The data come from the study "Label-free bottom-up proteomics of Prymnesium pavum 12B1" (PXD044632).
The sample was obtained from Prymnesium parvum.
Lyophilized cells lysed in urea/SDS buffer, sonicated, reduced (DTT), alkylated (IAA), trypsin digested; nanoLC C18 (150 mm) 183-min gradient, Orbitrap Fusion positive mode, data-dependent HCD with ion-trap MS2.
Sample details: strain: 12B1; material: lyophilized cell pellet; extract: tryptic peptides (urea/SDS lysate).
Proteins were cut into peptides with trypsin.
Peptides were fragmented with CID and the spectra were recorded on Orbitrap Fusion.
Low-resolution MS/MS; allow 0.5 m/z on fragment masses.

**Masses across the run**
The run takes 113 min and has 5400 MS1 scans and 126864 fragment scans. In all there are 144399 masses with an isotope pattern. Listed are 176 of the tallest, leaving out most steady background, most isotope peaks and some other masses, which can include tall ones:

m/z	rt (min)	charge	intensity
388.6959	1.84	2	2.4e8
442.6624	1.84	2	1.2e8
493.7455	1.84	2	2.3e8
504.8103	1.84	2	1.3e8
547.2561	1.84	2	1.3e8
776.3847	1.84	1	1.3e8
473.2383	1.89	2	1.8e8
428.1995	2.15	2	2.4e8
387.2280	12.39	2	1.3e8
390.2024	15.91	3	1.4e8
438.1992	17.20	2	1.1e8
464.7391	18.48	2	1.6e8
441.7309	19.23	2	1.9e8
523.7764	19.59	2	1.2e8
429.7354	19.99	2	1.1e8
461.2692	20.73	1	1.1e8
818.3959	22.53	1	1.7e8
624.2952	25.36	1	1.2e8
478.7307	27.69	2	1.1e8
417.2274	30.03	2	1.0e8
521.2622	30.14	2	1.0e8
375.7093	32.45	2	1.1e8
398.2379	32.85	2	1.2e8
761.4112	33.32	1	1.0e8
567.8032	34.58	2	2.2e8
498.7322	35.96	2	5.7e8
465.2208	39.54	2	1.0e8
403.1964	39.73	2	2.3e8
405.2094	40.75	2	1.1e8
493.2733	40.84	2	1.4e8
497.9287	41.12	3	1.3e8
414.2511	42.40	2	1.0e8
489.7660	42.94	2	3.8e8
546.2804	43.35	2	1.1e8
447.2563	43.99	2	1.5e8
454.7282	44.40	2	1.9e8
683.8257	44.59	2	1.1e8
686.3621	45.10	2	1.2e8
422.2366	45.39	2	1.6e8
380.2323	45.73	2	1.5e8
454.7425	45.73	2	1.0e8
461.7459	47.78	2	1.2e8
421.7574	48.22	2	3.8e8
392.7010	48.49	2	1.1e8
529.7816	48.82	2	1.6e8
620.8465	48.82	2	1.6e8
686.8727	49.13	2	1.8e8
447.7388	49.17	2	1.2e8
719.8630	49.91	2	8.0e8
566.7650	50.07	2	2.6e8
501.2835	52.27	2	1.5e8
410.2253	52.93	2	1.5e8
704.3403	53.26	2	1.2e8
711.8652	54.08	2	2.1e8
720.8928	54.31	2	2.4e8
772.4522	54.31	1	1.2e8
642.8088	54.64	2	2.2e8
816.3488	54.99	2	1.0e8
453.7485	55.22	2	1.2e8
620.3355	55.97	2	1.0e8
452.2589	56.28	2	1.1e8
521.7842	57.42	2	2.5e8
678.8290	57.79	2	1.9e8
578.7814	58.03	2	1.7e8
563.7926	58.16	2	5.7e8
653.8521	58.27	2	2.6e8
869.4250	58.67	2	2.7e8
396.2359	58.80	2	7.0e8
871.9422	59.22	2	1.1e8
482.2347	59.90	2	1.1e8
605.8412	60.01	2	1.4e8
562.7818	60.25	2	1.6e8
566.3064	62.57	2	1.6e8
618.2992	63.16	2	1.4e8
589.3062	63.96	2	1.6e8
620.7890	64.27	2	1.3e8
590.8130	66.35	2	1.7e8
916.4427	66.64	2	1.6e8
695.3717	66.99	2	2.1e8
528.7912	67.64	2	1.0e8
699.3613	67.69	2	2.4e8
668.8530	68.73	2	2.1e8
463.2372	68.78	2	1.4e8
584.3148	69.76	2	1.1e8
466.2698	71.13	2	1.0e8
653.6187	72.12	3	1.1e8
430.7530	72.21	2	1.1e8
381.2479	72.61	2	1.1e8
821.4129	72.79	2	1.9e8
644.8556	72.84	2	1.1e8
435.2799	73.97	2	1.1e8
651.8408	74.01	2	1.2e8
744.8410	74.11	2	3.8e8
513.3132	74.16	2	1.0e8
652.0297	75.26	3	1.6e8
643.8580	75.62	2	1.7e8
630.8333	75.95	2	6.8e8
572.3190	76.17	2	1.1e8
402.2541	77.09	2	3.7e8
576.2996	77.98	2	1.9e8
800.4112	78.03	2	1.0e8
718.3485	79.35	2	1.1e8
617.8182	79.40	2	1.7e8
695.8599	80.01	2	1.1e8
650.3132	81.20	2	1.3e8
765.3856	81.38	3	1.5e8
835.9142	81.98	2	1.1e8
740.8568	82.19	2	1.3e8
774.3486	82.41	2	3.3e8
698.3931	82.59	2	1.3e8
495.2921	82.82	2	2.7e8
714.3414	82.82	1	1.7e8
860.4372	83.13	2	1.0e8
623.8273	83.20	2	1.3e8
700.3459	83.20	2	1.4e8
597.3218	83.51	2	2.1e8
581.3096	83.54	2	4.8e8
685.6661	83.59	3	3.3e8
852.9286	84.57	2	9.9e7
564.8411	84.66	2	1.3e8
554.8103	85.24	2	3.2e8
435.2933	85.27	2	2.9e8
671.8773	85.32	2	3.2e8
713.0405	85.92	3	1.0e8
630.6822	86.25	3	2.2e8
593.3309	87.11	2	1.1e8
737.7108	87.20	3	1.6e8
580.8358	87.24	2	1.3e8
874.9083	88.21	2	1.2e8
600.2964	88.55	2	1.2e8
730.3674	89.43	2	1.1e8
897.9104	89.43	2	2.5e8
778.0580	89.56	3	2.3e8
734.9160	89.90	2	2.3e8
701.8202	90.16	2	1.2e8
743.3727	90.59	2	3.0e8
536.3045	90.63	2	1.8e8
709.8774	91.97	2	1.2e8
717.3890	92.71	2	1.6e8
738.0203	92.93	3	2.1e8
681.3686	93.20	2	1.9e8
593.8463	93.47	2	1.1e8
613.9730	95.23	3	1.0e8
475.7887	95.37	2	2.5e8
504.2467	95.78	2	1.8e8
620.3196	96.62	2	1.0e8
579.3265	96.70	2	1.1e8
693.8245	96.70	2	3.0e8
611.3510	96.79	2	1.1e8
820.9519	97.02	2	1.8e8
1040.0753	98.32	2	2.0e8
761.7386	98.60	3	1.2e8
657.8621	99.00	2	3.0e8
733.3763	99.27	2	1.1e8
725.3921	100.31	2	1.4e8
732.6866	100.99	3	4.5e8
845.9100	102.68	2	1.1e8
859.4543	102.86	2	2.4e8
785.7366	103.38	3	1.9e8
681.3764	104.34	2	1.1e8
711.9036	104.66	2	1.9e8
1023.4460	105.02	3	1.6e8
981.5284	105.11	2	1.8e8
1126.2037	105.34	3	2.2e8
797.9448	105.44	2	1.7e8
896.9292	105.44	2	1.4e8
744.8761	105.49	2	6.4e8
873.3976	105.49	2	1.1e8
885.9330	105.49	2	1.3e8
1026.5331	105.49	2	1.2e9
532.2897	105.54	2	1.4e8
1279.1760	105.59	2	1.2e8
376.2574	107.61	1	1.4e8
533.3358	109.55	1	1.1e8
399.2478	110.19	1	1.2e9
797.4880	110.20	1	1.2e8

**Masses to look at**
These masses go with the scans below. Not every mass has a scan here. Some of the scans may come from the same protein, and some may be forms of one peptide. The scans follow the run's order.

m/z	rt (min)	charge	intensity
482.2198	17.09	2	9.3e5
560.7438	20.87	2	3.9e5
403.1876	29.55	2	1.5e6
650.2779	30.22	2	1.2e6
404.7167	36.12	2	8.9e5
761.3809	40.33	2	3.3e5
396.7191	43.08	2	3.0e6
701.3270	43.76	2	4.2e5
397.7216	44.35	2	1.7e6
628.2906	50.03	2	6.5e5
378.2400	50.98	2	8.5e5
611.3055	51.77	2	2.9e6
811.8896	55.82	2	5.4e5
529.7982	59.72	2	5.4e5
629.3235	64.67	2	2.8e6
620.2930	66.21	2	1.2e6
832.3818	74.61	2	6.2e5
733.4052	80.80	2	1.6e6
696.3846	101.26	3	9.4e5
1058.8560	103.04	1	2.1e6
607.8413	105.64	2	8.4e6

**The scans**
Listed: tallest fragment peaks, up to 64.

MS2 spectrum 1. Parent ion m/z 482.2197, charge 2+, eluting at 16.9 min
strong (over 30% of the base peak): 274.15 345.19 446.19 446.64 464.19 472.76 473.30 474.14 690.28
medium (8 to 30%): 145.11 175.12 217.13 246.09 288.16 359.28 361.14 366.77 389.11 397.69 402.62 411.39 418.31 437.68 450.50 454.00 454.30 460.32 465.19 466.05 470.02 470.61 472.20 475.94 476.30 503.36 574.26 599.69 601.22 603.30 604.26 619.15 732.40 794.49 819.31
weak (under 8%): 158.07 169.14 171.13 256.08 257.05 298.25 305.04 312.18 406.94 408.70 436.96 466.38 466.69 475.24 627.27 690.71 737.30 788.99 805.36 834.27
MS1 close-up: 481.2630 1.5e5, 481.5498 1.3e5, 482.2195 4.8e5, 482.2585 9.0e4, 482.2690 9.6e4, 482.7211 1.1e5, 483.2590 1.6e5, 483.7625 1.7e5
Fragment ions: 175.12 = y1 +R | 288.16 = y2 +L | 345.19 = y3 +G | 603.30 = y5 +EE | 690.28 = y6 +S | 819.31 = y7 +E | 145.11 = b2 +SG | 274.15 = b3 +E | 361.14 = b4 +S | 619.15 = b6 +EE | 158.07 = y1-NH3 | 256.08 = b3-H2O | 472.20 = b5-H2O | 601.22 = b6-H2O | 246.09 = a3 | 473.30 = p-H2O++ | 604.26 = y5 iso1
Rank 1: SGESEEGLR
P(correct): 99%
Source protein: Vesicle-fusing ATPase (AB1Y20_016670, A0AB34ICB6)

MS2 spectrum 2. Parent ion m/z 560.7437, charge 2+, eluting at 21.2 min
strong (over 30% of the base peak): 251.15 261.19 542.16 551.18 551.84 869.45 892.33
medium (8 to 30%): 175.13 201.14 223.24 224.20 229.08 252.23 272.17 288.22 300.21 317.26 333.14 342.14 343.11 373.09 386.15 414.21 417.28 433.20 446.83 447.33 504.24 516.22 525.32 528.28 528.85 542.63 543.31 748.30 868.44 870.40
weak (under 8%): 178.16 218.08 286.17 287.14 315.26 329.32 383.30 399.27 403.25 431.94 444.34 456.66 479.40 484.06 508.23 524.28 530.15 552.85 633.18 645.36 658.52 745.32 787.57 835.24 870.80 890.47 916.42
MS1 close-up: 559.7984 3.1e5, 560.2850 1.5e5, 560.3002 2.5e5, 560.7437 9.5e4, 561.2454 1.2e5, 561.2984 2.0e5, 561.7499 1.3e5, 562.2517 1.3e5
Fragment ions: 175.13 = y1 +R | 433.20 = y4 +GNS | 504.24 = y5 +A | 633.18 = y6 +E | 317.26 = y6++ | 748.30 = y7 +D | 835.24 = y8 +S | 892.33 = y9 +G | 446.83 = y9++ | 229.08 = b2 +DL | 286.17 = b3 +G | 373.09 = b4 +S | 745.32 = b8 | 201.14 = a2 | 551.84 = p-H2O++
Rank 1: DLGSDEAGNSR
P(correct): 99%
Source protein: Uncharacterized protein (AB1Y20_012938, A0AB34ILR4)

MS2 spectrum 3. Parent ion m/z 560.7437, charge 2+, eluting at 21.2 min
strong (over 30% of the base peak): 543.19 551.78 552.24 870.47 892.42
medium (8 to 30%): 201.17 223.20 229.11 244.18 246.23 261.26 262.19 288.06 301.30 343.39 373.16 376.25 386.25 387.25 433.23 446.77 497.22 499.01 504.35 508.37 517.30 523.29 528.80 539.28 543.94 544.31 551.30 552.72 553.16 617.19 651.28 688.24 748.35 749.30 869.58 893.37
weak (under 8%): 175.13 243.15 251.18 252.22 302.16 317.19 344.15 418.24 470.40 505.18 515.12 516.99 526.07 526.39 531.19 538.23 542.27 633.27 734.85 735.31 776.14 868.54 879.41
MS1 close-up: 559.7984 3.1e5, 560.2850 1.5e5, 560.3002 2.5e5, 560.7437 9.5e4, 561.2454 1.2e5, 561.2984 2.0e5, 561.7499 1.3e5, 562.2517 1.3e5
The same precursor as scan 2 and at about the same time. Recurring here: that scan's y1, y4, y5, y6, y6++, y7, y9 and y9++.
Fragment ions: 175.13 = y1 +R | 262.19 = y2 +S | 376.25 = y3 +N | 433.23 = y4 +G | 504.35 = y5 +A | 633.27 = y6 +E | 317.19 = y6++ | 748.35 = y7 +D | 418.24 = y8++ +S | 892.42 = y9 +G | 446.77 = y9++ | 229.11 = b2 +DL | 373.16 = b4 +GS | 617.19 = b6 +DE | 688.24 = b7 +A | 244.18 = y2-H2O | 201.17 = a2 | 552.24 = p-H2O++ | 505.18 = y5 iso1 | 749.30 = y7 iso1 | 893.37 = y9 iso1
Rank 1: DLGSDEAGNSR
P(correct): 99%
Source protein: Uncharacterized protein (AB1Y20_012938, A0AB34ILR4)

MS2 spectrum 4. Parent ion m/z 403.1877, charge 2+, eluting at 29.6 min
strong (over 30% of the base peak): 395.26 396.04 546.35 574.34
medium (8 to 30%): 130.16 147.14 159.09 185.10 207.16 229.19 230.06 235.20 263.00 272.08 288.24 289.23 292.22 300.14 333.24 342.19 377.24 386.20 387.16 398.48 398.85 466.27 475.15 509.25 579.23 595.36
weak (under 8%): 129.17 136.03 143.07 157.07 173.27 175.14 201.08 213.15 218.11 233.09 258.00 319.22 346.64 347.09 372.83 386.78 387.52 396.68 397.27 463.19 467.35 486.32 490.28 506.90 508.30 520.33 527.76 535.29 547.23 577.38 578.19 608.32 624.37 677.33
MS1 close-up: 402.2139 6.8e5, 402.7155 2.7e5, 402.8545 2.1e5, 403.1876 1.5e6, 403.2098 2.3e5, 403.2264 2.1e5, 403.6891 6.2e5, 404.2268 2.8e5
Fragment ions: none made
Rank 1: no confident match

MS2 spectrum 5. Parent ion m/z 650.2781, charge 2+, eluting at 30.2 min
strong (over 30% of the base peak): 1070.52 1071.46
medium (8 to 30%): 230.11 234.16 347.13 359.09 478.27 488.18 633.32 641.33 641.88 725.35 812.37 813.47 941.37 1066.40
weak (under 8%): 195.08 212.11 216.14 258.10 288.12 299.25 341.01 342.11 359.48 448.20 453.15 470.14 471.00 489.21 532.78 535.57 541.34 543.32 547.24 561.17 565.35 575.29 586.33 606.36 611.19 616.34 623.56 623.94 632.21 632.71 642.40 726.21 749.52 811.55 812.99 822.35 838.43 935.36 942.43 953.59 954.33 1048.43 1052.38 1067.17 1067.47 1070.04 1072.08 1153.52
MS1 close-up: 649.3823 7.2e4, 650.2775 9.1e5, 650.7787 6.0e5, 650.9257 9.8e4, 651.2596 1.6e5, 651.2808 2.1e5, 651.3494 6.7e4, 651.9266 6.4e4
Fragment ions: 234.16 = y2 +SK | 347.13 = y3 +I | 478.27 = y4 +M | 565.35 = y5 +S | 725.35 = y6 +C(cam) | 812.37 = y7 +S | 941.37 = y8 +E | 1070.52 = y9 +E | 230.11 = b2 +TQ | 359.09 = b3 +E | 488.18 = b4 +E | 575.29 = b5 +S | 822.35 = b7 +C(cam)S | 1066.40 = b9 +MI | 1153.52 = b10 +S | 216.14 = y2-H2O | 1052.38 = y9-H2O | 212.11 = b2-H2O | 342.11 = b3-NH3 | 470.14 = b4-H2O | 935.36 = b8-H2O | 1048.43 = b9-H2O | 641.33 = p-H2O++ | 489.21 = b4 iso1 | 726.21 = y6 iso1 | 942.43 = y8 iso1 | 1071.46 = y9 iso1
Rank 1: TQEESC(cam)SMISK
P(correct): 99%
Source protein: Vesicle-fusing ATPase (AB1Y20_016670, A0AB34ICB6)

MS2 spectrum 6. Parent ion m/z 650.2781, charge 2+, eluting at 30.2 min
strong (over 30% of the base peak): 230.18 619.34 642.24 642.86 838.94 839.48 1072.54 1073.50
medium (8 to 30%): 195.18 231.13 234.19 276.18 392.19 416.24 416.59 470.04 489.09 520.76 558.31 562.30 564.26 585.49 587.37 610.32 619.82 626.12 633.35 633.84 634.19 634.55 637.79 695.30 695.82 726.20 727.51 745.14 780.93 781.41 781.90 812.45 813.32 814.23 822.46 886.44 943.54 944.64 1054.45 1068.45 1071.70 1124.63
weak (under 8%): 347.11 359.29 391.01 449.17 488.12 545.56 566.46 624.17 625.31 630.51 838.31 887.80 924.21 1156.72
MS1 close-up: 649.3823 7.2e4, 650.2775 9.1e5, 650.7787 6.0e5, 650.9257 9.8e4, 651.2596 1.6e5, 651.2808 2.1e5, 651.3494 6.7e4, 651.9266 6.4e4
The same precursor as scan 5 and at about the same time. Recurring here: scan 5's b2, b3, b4, b7, y2, y3 and y7.
Fragment ions: 234.19 = y2 +SK | 347.11 = y3 +I | 812.45 = y7 | 230.18 = b2 +TQ | 359.29 = b3 +E | 488.12 = b4 +E | 822.46 = b7 +SC(cam)S | 924.21 = y8-NH3 | 558.31 = b5-NH3 | 642.24 = p-NH3++
Rank 1: TQEESC(cam)SMISK
P(correct): 90%
Source protein: Vesicle-fusing ATPase (AB1Y20_016670, A0AB34ICB6)

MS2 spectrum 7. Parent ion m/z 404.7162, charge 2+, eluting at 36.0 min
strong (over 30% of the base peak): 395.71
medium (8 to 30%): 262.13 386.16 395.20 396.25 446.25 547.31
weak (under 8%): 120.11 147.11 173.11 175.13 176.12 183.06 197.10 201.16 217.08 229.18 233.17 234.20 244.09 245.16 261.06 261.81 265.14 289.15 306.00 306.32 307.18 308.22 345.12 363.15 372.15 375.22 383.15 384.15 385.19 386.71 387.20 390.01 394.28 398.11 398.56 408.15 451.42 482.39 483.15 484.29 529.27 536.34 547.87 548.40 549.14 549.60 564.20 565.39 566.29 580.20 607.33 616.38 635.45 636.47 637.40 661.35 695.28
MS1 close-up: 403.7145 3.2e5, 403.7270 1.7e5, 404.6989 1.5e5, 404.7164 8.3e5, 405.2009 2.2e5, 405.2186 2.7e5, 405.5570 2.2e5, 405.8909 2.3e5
Fragment ions: 175.13 = y1 +R | 375.22 = y3 +LS | 446.25 = y4 +A | 661.35 = y6 +NT | 363.15 = b3 +FNT | 262.13 = b2 or y2 | 547.31 = y5 or b5 | 395.71 = p-H2O++
Rank 1: FNTALSR
P(correct): 99%
Source protein: RNA helicase (AB1Y20_012713, A0AB34IM75)

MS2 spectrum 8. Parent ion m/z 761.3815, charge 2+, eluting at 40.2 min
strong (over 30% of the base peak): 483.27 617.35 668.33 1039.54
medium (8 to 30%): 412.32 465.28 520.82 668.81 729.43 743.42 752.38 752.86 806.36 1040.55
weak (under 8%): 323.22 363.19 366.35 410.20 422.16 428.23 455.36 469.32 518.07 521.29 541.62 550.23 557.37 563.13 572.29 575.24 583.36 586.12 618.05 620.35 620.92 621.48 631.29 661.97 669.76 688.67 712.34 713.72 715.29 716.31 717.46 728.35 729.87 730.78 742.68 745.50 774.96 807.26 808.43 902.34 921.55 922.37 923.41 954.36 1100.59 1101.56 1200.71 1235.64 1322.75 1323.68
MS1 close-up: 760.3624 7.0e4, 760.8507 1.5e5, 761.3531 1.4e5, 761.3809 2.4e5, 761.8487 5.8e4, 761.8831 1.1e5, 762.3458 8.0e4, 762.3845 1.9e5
Fragment ions: 631.29 = y5 | 1039.54 = y9 | 668.33 = y13++ | 412.32 = b5 | 483.27 = b6 +A | 728.35 = y6-H2O | 729.43 = y6-NH3 | 465.28 = b6-H2O | 455.36 = a6 | 752.38 = p-H2O++ | 1040.55 = y9 iso1
Rank 1: VSPAGAPPVDEAQQR
P(correct): 65%
Source protein: Uncharacterized protein (AB1Y20_003705, A0AB34J7B3), if the peptide is right

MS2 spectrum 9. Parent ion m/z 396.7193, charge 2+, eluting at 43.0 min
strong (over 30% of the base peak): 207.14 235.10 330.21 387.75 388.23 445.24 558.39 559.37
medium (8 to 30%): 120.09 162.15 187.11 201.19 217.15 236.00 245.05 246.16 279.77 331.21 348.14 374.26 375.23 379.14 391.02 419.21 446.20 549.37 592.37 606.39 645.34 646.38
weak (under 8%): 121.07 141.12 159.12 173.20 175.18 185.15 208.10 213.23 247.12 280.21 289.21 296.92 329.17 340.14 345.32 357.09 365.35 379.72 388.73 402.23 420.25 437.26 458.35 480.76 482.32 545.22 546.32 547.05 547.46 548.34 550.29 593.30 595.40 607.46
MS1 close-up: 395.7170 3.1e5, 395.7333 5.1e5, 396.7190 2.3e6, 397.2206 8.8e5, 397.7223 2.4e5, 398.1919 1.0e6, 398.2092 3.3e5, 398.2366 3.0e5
Fragment ions: 175.18 = y1 +R | 246.16 = y2 +A | 374.26 = y3 +Q | 445.24 = y4 +A | 558.39 = y5 +I | 279.77 = y5++ | 645.34 = y6 +S | 235.10 = b2 +FS | 348.14 = b3 +I | 419.21 = b4 +A | 217.15 = b2-H2O | 330.21 = b3-H2O | 207.14 = a2 | 387.75 = p-H2O++ | 375.23 = y3 iso1 | 420.25 = b4 iso1 | 446.20 = y4 iso1 | 559.37 = y5 iso1
Rank 1: FSIAQAR
P(correct): 99%
Source protein: Vesicle-fusing ATPase (AB1Y20_016670, A0AB34ICB6)

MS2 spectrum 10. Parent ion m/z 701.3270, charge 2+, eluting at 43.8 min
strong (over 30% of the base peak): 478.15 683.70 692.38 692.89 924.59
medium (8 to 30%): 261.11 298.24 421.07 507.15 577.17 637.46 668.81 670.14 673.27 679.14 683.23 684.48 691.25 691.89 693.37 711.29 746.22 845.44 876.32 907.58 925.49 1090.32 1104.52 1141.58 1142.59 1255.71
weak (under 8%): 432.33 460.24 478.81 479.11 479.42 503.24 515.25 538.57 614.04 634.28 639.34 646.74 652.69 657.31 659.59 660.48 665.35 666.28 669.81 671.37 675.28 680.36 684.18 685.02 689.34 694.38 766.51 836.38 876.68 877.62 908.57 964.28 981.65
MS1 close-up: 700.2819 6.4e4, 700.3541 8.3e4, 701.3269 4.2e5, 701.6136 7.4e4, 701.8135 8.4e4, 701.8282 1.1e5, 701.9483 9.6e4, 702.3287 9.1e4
Fragment ions: 261.11 = y3 +GGQ | 421.07 = y4 +C(cam) | 478.15 = y5 +G | 577.17 = y6 +V | 634.28 = y7 +G | 691.25 = y8 +G | 876.32 = y10 +GQ | 1104.52 = y13 +GGN | 298.24 = b3 +ILA | 711.29 = b8 | 924.59 = b11 +GGV | 981.65 = b12 +G | 1141.58 = b13 +C(cam) | 1255.71 = b15 +GG | 460.24 = y5-H2O | 673.27 = y8-H2O | 692.38 = p-H2O++ | 925.49 = b11 iso1 | 1142.59 = b13 iso1
Rank 1: ILAGGNGQGGVGC(cam)GGQ
P(correct): 99%
Source protein: Uncharacterized protein (AB1Y20_004502, A0AB34IYX7)

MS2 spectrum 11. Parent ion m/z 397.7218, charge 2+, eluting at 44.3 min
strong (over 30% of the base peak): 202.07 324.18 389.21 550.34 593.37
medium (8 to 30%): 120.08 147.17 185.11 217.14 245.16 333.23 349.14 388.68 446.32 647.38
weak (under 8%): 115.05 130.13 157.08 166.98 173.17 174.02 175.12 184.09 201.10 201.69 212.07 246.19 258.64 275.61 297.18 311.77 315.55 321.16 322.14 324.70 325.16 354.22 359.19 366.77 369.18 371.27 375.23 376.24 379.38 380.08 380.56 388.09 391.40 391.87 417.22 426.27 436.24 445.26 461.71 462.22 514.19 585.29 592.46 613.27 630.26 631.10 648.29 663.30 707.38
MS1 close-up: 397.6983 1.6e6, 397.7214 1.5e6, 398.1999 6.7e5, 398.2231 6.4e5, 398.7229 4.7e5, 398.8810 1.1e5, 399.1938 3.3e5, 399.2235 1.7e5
Fragment ions: 147.17 = y1 +K | 246.19 = y2 +V | 333.23 = y3 +S | 446.32 = y4 +I | 593.37 = y5 +F | 297.18 = y5++ | 707.38 = y6 +N | 202.07 = b2 +SN | 349.14 = b3 +F | 462.22 = b4 +I | 130.13 = y1-NH3 | 185.11 = b2-NH3 | 445.26 = b4-NH3 | 630.26 = b6-H2O | 174.02 = a2 | 389.21 = p-H2O++ | 120.08 = immonium F | 631.10 = b6-H2O iso1
Rank 1: SNFISVK
P(correct): 99%
Source protein: Vesicle-fusing ATPase (AB1Y20_016670, A0AB34ICB6)

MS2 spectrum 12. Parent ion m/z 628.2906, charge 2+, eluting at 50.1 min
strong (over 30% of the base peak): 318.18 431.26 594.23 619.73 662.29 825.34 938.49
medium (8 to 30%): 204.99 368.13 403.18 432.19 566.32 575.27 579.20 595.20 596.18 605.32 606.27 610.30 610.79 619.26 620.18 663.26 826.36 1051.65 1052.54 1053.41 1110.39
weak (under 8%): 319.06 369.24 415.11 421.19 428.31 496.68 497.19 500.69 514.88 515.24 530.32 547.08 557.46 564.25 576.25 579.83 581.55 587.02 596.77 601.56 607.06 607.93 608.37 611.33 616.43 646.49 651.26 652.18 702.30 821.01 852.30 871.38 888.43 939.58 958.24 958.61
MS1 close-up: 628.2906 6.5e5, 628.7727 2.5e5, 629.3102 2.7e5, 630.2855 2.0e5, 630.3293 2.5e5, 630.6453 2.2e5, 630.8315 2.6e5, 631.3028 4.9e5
Fragment ions: 421.19 = y4 | 605.32 = y6 +PS | 662.29 = y7 +G | 825.34 = y8 +Y | 938.49 = y9 +L | 1051.65 = y10 +L | 204.99 = b2 +GM(ox) | 318.18 = b3 +L | 431.26 = b4 +L | 594.23 = b5 +Y | 651.26 = b6 +G | 1052.54 = b10 | 566.32 = a5 | 403.18 = y4-H2O or a4 | 619.73 = p-H2O++ | 432.19 = b4 iso1 | 595.20 = b5 iso1 | 663.26 = y7 iso1 | 826.36 = y8 iso1 | 939.58 = y9 iso1 | 1053.41 = b10 iso1
Rank 1: GM(ox)LLYGPSGC(cam)GK
P(correct): 99%
Source protein: Vesicle-fusing ATPase (AB1Y20_016670, A0AB34ICB6)

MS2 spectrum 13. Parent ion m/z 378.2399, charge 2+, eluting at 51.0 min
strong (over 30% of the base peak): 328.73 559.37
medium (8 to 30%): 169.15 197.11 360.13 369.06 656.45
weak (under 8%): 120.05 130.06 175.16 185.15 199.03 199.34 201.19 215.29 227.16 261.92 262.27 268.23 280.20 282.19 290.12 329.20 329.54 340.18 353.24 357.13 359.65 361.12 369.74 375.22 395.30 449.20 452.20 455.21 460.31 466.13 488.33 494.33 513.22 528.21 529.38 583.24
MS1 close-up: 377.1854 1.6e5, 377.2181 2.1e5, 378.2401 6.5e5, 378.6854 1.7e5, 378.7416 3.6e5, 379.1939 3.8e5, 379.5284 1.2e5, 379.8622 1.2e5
Fragment ions: 175.16 = y1 +R | 262.27 = y2 +S | 488.33 = y4 +LL | 559.37 = y5 +A | 656.45 = y6 +P | 328.73 = y6++ | 197.11 = b2 +VP | 268.23 = b3 +A | 494.33 = b5 +LL | 169.15 = a2 | 353.24 = a4 | 369.06 = p-H2O++
Rank 1: VPALLSR
P(correct): 95%
Source protein: Uncharacterized protein (AB1Y20_012938, A0AB34ILR4)

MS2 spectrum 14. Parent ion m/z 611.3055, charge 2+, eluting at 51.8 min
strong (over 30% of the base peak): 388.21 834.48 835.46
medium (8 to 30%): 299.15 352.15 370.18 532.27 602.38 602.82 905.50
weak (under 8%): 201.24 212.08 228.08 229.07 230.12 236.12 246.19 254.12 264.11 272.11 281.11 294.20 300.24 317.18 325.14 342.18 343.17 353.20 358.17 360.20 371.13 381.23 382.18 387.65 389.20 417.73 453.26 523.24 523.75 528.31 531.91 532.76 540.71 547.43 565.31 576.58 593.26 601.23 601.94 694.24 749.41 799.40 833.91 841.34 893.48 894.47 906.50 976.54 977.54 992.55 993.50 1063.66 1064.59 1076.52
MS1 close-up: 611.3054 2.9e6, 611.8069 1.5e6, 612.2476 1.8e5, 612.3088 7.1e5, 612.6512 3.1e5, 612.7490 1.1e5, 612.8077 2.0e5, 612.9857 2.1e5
Fragment ions: 381.23 = y3 +SFK | 834.48 = y8 | 417.73 = y8++ | 905.50 = y9 +A | 976.54 = y10 +A | 1063.66 = y11 +S | 532.27 = y11++ | 246.19 = b3 +SAS | 317.18 = b4 +A | 388.21 = b5 +A | 841.34 = b10 | 228.08 = b3-H2O | 299.15 = b4-H2O | 370.18 = b5-H2O | 360.20 = a5 | 602.38 = p-H2O++ | 371.13 = b5-H2O iso1 | 382.18 = y3 iso1 | 389.20 = b5 iso1 | 835.46 = y8 iso1 | 906.50 = y9 iso1 | 977.54 = y10 iso1 | 1064.59 = y11 iso1
Rank 1: SASAAPADAVSFK
P(correct): 99%
Source protein: Phosphoglycolate phosphatase (AB1Y20_018274, A0AB34JRA4)

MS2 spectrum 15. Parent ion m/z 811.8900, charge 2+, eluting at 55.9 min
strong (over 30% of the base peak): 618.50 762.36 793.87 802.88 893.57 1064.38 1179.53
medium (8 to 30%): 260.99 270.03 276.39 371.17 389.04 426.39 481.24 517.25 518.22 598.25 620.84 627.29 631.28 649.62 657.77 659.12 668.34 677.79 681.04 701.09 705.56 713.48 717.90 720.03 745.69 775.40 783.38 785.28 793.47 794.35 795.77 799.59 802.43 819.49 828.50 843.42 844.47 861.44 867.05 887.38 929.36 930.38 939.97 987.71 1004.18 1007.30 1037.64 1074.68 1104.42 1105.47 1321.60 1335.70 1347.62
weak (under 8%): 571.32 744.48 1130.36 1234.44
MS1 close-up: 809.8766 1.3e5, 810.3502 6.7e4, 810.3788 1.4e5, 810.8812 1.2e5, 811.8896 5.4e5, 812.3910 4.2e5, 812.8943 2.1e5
Fragment ions: 276.39 = y2 +TR | 389.04 = y3 +I | 517.25 = y4 +Q | 618.50 = y5 +T | 705.56 = y6 +S | 762.36 = y7 +G | 893.57 = y8 +M | 1007.30 = y9 +N | 1064.38 = y10 +G | 1179.53 = y11 +D | 1335.70 = y13 +GV | 668.34 = y13++ | 717.90 = y14++ +V | 861.44 = b9 | 1234.44 = b13 | 1347.62 = b14 +I | 371.17 = y3-H2O | 744.48 = y7-H2O | 270.03 = b3-H2O | 598.25 = b7-H2O | 843.42 = b9-H2O | 802.88 = p-H2O++
Rank 1: STVGVDGNMGSTQITR
P(correct): 99%
Source protein: ODAD1 central coiled coil region domain-containing protein (AB1Y20_019575, A0AB34JSR9)

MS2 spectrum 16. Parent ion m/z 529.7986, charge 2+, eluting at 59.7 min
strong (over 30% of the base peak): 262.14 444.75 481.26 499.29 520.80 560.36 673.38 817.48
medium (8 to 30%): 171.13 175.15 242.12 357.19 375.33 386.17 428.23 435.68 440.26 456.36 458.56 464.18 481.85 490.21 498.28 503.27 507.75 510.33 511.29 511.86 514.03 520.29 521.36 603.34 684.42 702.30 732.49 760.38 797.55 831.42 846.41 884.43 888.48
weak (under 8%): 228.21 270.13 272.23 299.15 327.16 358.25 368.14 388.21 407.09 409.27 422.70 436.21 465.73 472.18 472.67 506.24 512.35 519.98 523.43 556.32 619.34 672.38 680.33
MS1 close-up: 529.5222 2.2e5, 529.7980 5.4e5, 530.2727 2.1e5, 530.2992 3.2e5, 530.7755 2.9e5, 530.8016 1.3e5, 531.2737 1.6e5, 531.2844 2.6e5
Fragment ions: 175.15 = y1 +R | 262.14 = y2 +S | 375.33 = y3 +I | 503.27 = y4 +Q | 560.36 = y5 +G | 673.38 = y6 +I | 760.38 = y7 +S | 817.48 = y8 +G | 409.27 = y8++ | 888.48 = y9 +A | 444.75 = y9++ | 171.13 = b2 +GL | 242.12 = b3 +A | 299.15 = b4 +G | 386.17 = b5 +S | 499.29 = b6 +I | 556.32 = b7 +G | 684.42 = b8 +Q | 797.55 = b9 +I | 884.43 = b10 +S | 357.19 = y3-H2O | 368.14 = b5-H2O | 481.26 = b6-H2O | 520.80 = p-H2O++
Rank 1: GLAGSIGQISR
P(correct): 99%
Source protein: ODAD1 central coiled coil region domain-containing protein (AB1Y20_019575, A0AB34JSR9)

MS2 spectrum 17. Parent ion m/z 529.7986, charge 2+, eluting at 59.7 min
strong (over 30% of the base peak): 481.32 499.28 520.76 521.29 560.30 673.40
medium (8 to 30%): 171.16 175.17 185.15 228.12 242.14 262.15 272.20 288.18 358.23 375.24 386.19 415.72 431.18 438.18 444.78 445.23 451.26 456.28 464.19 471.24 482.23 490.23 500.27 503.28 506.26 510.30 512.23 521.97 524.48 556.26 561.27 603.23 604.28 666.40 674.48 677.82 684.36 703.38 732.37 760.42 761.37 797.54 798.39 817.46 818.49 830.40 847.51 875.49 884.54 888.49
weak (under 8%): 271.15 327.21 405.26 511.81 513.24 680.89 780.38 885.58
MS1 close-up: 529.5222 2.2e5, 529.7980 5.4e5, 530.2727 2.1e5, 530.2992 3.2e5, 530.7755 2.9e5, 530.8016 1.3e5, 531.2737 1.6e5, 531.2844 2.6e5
The same precursor as scan 16 and at about the same time. Shared peaks include scan 16's y3, y4, y5, y6, y7, y8, y9 and y9++.
Fragment ions: 175.17 = y1 +R | 262.15 = y2 +S | 375.24 = y3 +I | 503.28 = y4 +Q | 560.30 = y5 +G | 673.40 = y6 +I | 760.42 = y7 +S | 817.46 = y8 +G | 888.49 = y9 +A | 444.78 = y9++ | 171.16 = b2 +GL | 242.14 = b3 +A | 386.19 = b5 +GS | 499.28 = b6 +I | 556.26 = b7 +G | 684.36 = b8 +Q | 797.54 = b9 +I | 884.54 = b10 +S | 481.32 = b6-H2O | 666.40 = b8-H2O | 780.38 = b9-NH3 | 271.15 = a4 | 358.23 = y3-NH3 or a5 | 520.76 = p-H2O++ | 482.23 = b6-H2O iso1 | 500.27 = b6 iso1 | 561.27 = y5 iso1 | 674.48 = y6 iso1 | 798.39 = b9 iso1 | 818.49 = y8 iso1
Rank 1: GLAGSIGQISR
P(correct): 99%
Source protein: ODAD1 central coiled coil region domain-containing protein (AB1Y20_019575, A0AB34JSR9)

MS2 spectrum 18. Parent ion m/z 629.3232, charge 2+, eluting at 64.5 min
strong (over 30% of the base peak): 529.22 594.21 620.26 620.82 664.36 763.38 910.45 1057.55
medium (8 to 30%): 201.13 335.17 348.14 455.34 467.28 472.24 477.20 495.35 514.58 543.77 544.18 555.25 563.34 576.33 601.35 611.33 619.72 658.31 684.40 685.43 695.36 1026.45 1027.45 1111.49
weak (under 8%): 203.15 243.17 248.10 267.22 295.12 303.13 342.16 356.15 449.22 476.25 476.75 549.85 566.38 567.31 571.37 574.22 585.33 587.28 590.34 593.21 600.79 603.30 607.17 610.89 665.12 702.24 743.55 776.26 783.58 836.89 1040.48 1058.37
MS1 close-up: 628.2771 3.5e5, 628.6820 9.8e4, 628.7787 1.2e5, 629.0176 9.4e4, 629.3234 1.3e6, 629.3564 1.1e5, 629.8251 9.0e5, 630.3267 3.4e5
Fragment ions: 248.10 = y2 +TK | 335.17 = y3 +S | 449.22 = y4 +N | 563.34 = y5 +N | 664.36 = y6 +T | 763.38 = y7 +V | 910.45 = y8 +F | 1057.55 = y9 +F | 529.22 = y9++ | 201.13 = b2 +TV | 348.14 = b3 +F | 495.35 = b4 +F | 594.21 = b5 +V | 695.36 = b6 +T | 1111.49 = b10 | 1040.48 = y9-NH3 | 477.20 = b4-H2O | 576.33 = b5-H2O | 467.28 = a4 | 566.38 = a5 | 620.26 = p-H2O++ | 1058.37 = y9 iso1
Rank 1: TVFFVTNNSTK
P(correct): 99%
Source protein: Phosphoglycolate phosphatase (AB1Y20_018274, A0AB34JRA4)

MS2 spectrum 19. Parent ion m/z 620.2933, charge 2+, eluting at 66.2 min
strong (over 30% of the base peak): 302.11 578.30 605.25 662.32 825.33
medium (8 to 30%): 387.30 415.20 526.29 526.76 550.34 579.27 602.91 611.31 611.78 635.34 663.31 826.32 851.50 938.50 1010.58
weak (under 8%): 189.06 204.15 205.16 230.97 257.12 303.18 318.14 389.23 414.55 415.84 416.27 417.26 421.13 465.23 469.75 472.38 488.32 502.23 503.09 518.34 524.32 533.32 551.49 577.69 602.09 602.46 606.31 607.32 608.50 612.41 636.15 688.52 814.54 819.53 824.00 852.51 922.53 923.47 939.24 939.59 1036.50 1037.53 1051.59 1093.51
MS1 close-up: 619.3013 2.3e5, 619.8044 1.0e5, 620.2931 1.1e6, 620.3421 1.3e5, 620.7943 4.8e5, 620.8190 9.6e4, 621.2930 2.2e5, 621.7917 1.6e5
Relative to scan 12, the neutral mass is about 15.99 Da lighter. Shared peaks include scan 12's y4, y6, y7, y8, y9 and y10. Moved by the same mass: scan 12's b2 to 189.06, b3 to 302.11, b4 to 415.20, b5 to 578.30, b6 to 635.34.
Fragment ions: 204.15 = y2 +GK | 421.13 = y4 +GC(cam) | 605.25 = y6 +PS | 662.32 = y7 +G | 825.33 = y8 +Y | 938.50 = y9 +L | 469.75 = y9++ | 1051.59 = y10 +L | 526.29 = y10++ | 189.06 = b2 +GM | 302.11 = b3 +L | 415.20 = b4 +L | 578.30 = b5 +Y | 635.34 = b6 +G | 819.53 = b8 +PS | 1036.50 = b10 +GC(cam) | 1093.51 = b11 +G | 387.30 = a4 | 550.34 = a5 | 611.31 = p-H2O++ | 579.27 = b5 iso1 | 606.31 = y6 iso1 | 636.15 = b6 iso1 | 663.31 = y7 iso1 | 826.32 = y8 iso1 | 1037.53 = b10 iso1
Rank 1: GMLLYGPSGC(cam)GK
P(correct): 99%
Source protein: Vesicle-fusing ATPase (AB1Y20_016670, A0AB34ICB6)

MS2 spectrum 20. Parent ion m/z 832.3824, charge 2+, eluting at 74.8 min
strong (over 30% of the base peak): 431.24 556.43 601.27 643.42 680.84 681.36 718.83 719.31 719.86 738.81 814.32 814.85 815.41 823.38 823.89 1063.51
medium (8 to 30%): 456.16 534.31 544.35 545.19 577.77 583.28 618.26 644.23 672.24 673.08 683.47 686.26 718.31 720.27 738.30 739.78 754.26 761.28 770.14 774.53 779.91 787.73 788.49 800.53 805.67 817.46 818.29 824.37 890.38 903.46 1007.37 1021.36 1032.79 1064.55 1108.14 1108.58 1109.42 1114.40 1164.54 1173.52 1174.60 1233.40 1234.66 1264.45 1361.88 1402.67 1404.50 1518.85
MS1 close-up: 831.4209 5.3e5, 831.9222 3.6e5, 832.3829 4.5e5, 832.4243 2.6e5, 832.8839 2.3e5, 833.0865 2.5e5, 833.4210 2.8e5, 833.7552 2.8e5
Fragment ions: 556.43 = y5 | 643.42 = y6 +S | 774.53 = y7 +M | 903.46 = y8 +E | 1063.51 = y9 +C(cam) | 680.84 = y12++ +PSL | 738.81 = y13++ +D | 601.27 = b6 | 761.28 = b7 +C(cam) | 890.38 = b8 +E | 1021.36 = b9 +M | 1108.58 = b10 +S | 1404.50 = b13 +PQA | 583.28 = b6-H2O | 823.38 = p-H2O++ | 644.23 = y6 iso1 | 1064.55 = y9 iso1
Rank 1: TSDPSLC(cam)EMSPQALK
P(correct): 99%
Source protein: Vesicle-fusing ATPase (AB1Y20_016670, A0AB34ICB6)

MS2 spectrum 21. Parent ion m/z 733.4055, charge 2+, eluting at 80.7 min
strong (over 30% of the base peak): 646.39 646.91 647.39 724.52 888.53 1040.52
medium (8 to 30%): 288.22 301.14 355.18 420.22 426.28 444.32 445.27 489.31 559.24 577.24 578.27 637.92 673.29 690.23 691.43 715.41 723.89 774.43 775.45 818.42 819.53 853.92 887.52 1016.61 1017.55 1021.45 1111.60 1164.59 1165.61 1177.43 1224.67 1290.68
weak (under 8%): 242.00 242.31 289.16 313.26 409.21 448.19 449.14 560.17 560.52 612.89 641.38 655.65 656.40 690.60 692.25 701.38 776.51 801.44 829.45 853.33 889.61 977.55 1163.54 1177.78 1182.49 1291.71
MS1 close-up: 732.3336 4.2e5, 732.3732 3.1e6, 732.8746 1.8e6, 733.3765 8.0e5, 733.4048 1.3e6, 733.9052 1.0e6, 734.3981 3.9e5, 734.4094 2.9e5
Fragment ions: 489.31 = y4 | 673.29 = y6 +AI | 829.45 = y8 +VG | 1040.52 = y10 +PN | 1111.60 = y11 +A | 1224.67 = y12 +L | 612.89 = y12++ | 242.31 = b2 +LQ | 355.18 = b3 +L | 426.28 = b4 +A | 977.55 = b10 | 1291.71 = b13 +EQG | 656.40 = y6-NH3 | 409.21 = b4-NH3 | 775.45 = b8-H2O | 724.52 = p-H2O++
Rank 1: LQLAPNVGAIEQGR
P(correct): 98%
Source protein: RNA helicase (AB1Y20_012713, A0AB34IM75)

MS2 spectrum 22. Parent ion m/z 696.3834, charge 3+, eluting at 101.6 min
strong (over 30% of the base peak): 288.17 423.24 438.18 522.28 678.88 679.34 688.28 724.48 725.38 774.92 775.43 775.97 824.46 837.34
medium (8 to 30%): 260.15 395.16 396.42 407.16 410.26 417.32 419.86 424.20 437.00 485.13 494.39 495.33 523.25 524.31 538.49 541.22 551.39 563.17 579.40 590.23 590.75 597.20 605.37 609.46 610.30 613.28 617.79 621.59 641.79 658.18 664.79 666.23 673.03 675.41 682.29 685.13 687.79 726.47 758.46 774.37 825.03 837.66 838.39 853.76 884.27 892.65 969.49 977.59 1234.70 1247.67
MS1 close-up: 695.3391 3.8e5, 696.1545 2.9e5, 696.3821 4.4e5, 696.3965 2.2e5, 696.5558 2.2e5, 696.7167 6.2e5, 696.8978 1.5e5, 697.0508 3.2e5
Fragment ions: 609.46 = y5 | 724.48 = y6 +D | 837.34 = y7 +I | 541.22 = y9++ +LM | 590.23 = y10++ +P | 774.92 = y14++ | 824.46 = y15++ +V | 597.20 = b6 | 725.38 = b7 +K | 423.24 = b4-H2O | 522.28 = b5-H2O | 579.40 = b6-H2O | 551.39 = b11-H2O++ | 682.29 = b13++ or y12++ | 523.25 = b5-H2O iso1 | 726.47 = b7 iso1
Rank 1: EPTLVGKPSPLMIDYIVSK
P(correct): 99%
Source protein: Phosphoglycolate phosphatase (AB1Y20_018274, A0AB34JRA4)

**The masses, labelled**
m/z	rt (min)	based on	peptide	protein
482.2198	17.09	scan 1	SGESEEGLR	Vesicle-fusing ATPase (A0AB34ICB6)
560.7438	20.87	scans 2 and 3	DLGSDEAGNSR	Uncharacterized protein (A0AB34ILR4)
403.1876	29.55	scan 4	unassigned	-
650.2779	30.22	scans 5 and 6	TQEESC(cam)SMISK	Vesicle-fusing ATPase (A0AB34ICB6)
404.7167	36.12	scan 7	FNTALSR	RNA helicase (A0AB34IM75)
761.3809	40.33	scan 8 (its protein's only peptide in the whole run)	VSPAGAPPVDEAQQR (uncertain)	Uncharacterized protein (A0AB34J7B3), if the peptide is right (rests on one peptide)
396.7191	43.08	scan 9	FSIAQAR	Vesicle-fusing ATPase (A0AB34ICB6)
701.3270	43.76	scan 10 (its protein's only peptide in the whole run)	ILAGGNGQGGVGC(cam)GGQ	Uncharacterized protein (A0AB34IYX7) (rests on one peptide)
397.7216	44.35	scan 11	SNFISVK	Vesicle-fusing ATPase (A0AB34ICB6)
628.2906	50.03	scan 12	GM(ox)LLYGPSGC(cam)GK	Vesicle-fusing ATPase (A0AB34ICB6)
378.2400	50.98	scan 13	VPALLSR	Uncharacterized protein (A0AB34ILR4)
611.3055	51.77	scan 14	SASAAPADAVSFK	Phosphoglycolate phosphatase (A0AB34JRA4)
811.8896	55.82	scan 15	STVGVDGNMGSTQITR	ODAD1 central coiled coil region domain-containing protein (A0AB34JSR9)
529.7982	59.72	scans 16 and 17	GLAGSIGQISR	ODAD1 central coiled coil region domain-containing protein (A0AB34JSR9)
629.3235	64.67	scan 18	TVFFVTNNSTK	Phosphoglycolate phosphatase (A0AB34JRA4)
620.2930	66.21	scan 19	GMLLYGPSGC(cam)GK	Vesicle-fusing ATPase (A0AB34ICB6)
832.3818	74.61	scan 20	TSDPSLC(cam)EMSPQALK	Vesicle-fusing ATPase (A0AB34ICB6)
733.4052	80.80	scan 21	LQLAPNVGAIEQGR	RNA helicase (A0AB34IM75)
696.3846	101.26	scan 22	EPTLVGKPSPLMIDYIVSK	Phosphoglycolate phosphatase (A0AB34JRA4)
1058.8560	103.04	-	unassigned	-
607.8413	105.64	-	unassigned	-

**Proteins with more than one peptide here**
- Scans 1, 5, 6, 9, 11, 12, 19 and 20: 6 peptides of Vesicle-fusing ATPase (AB1Y20_016670, A0AB34ICB6). These scans cover residues 62-83, 326-334, 560-571, 584-590 and 758-768 of its 800 residues.
- Scans 2, 3 and 13: 2 peptides of Uncharacterized protein (AB1Y20_012938, A0AB34ILR4). These scans cover residues 42-52 and 340-346 of its 388 residues.
- Scans 7 and 21: 2 peptides of RNA helicase (AB1Y20_012713, A0AB34IM75). These scans cover residues 897-903 and 1086-1099 of its 1180 residues.
- Scans 14, 18 and 22: 3 peptides of Phosphoglycolate phosphatase (AB1Y20_018274, A0AB34JRA4). These scans cover residues 39-51, 103-113 and 267-285 of its 347 residues.
- Scans 15, 16 and 17: 2 peptides of ODAD1 central coiled coil region domain-containing protein (AB1Y20_019575, A0AB34JSR9). These scans cover residues 68-83 and 403-413 of its 556 residues.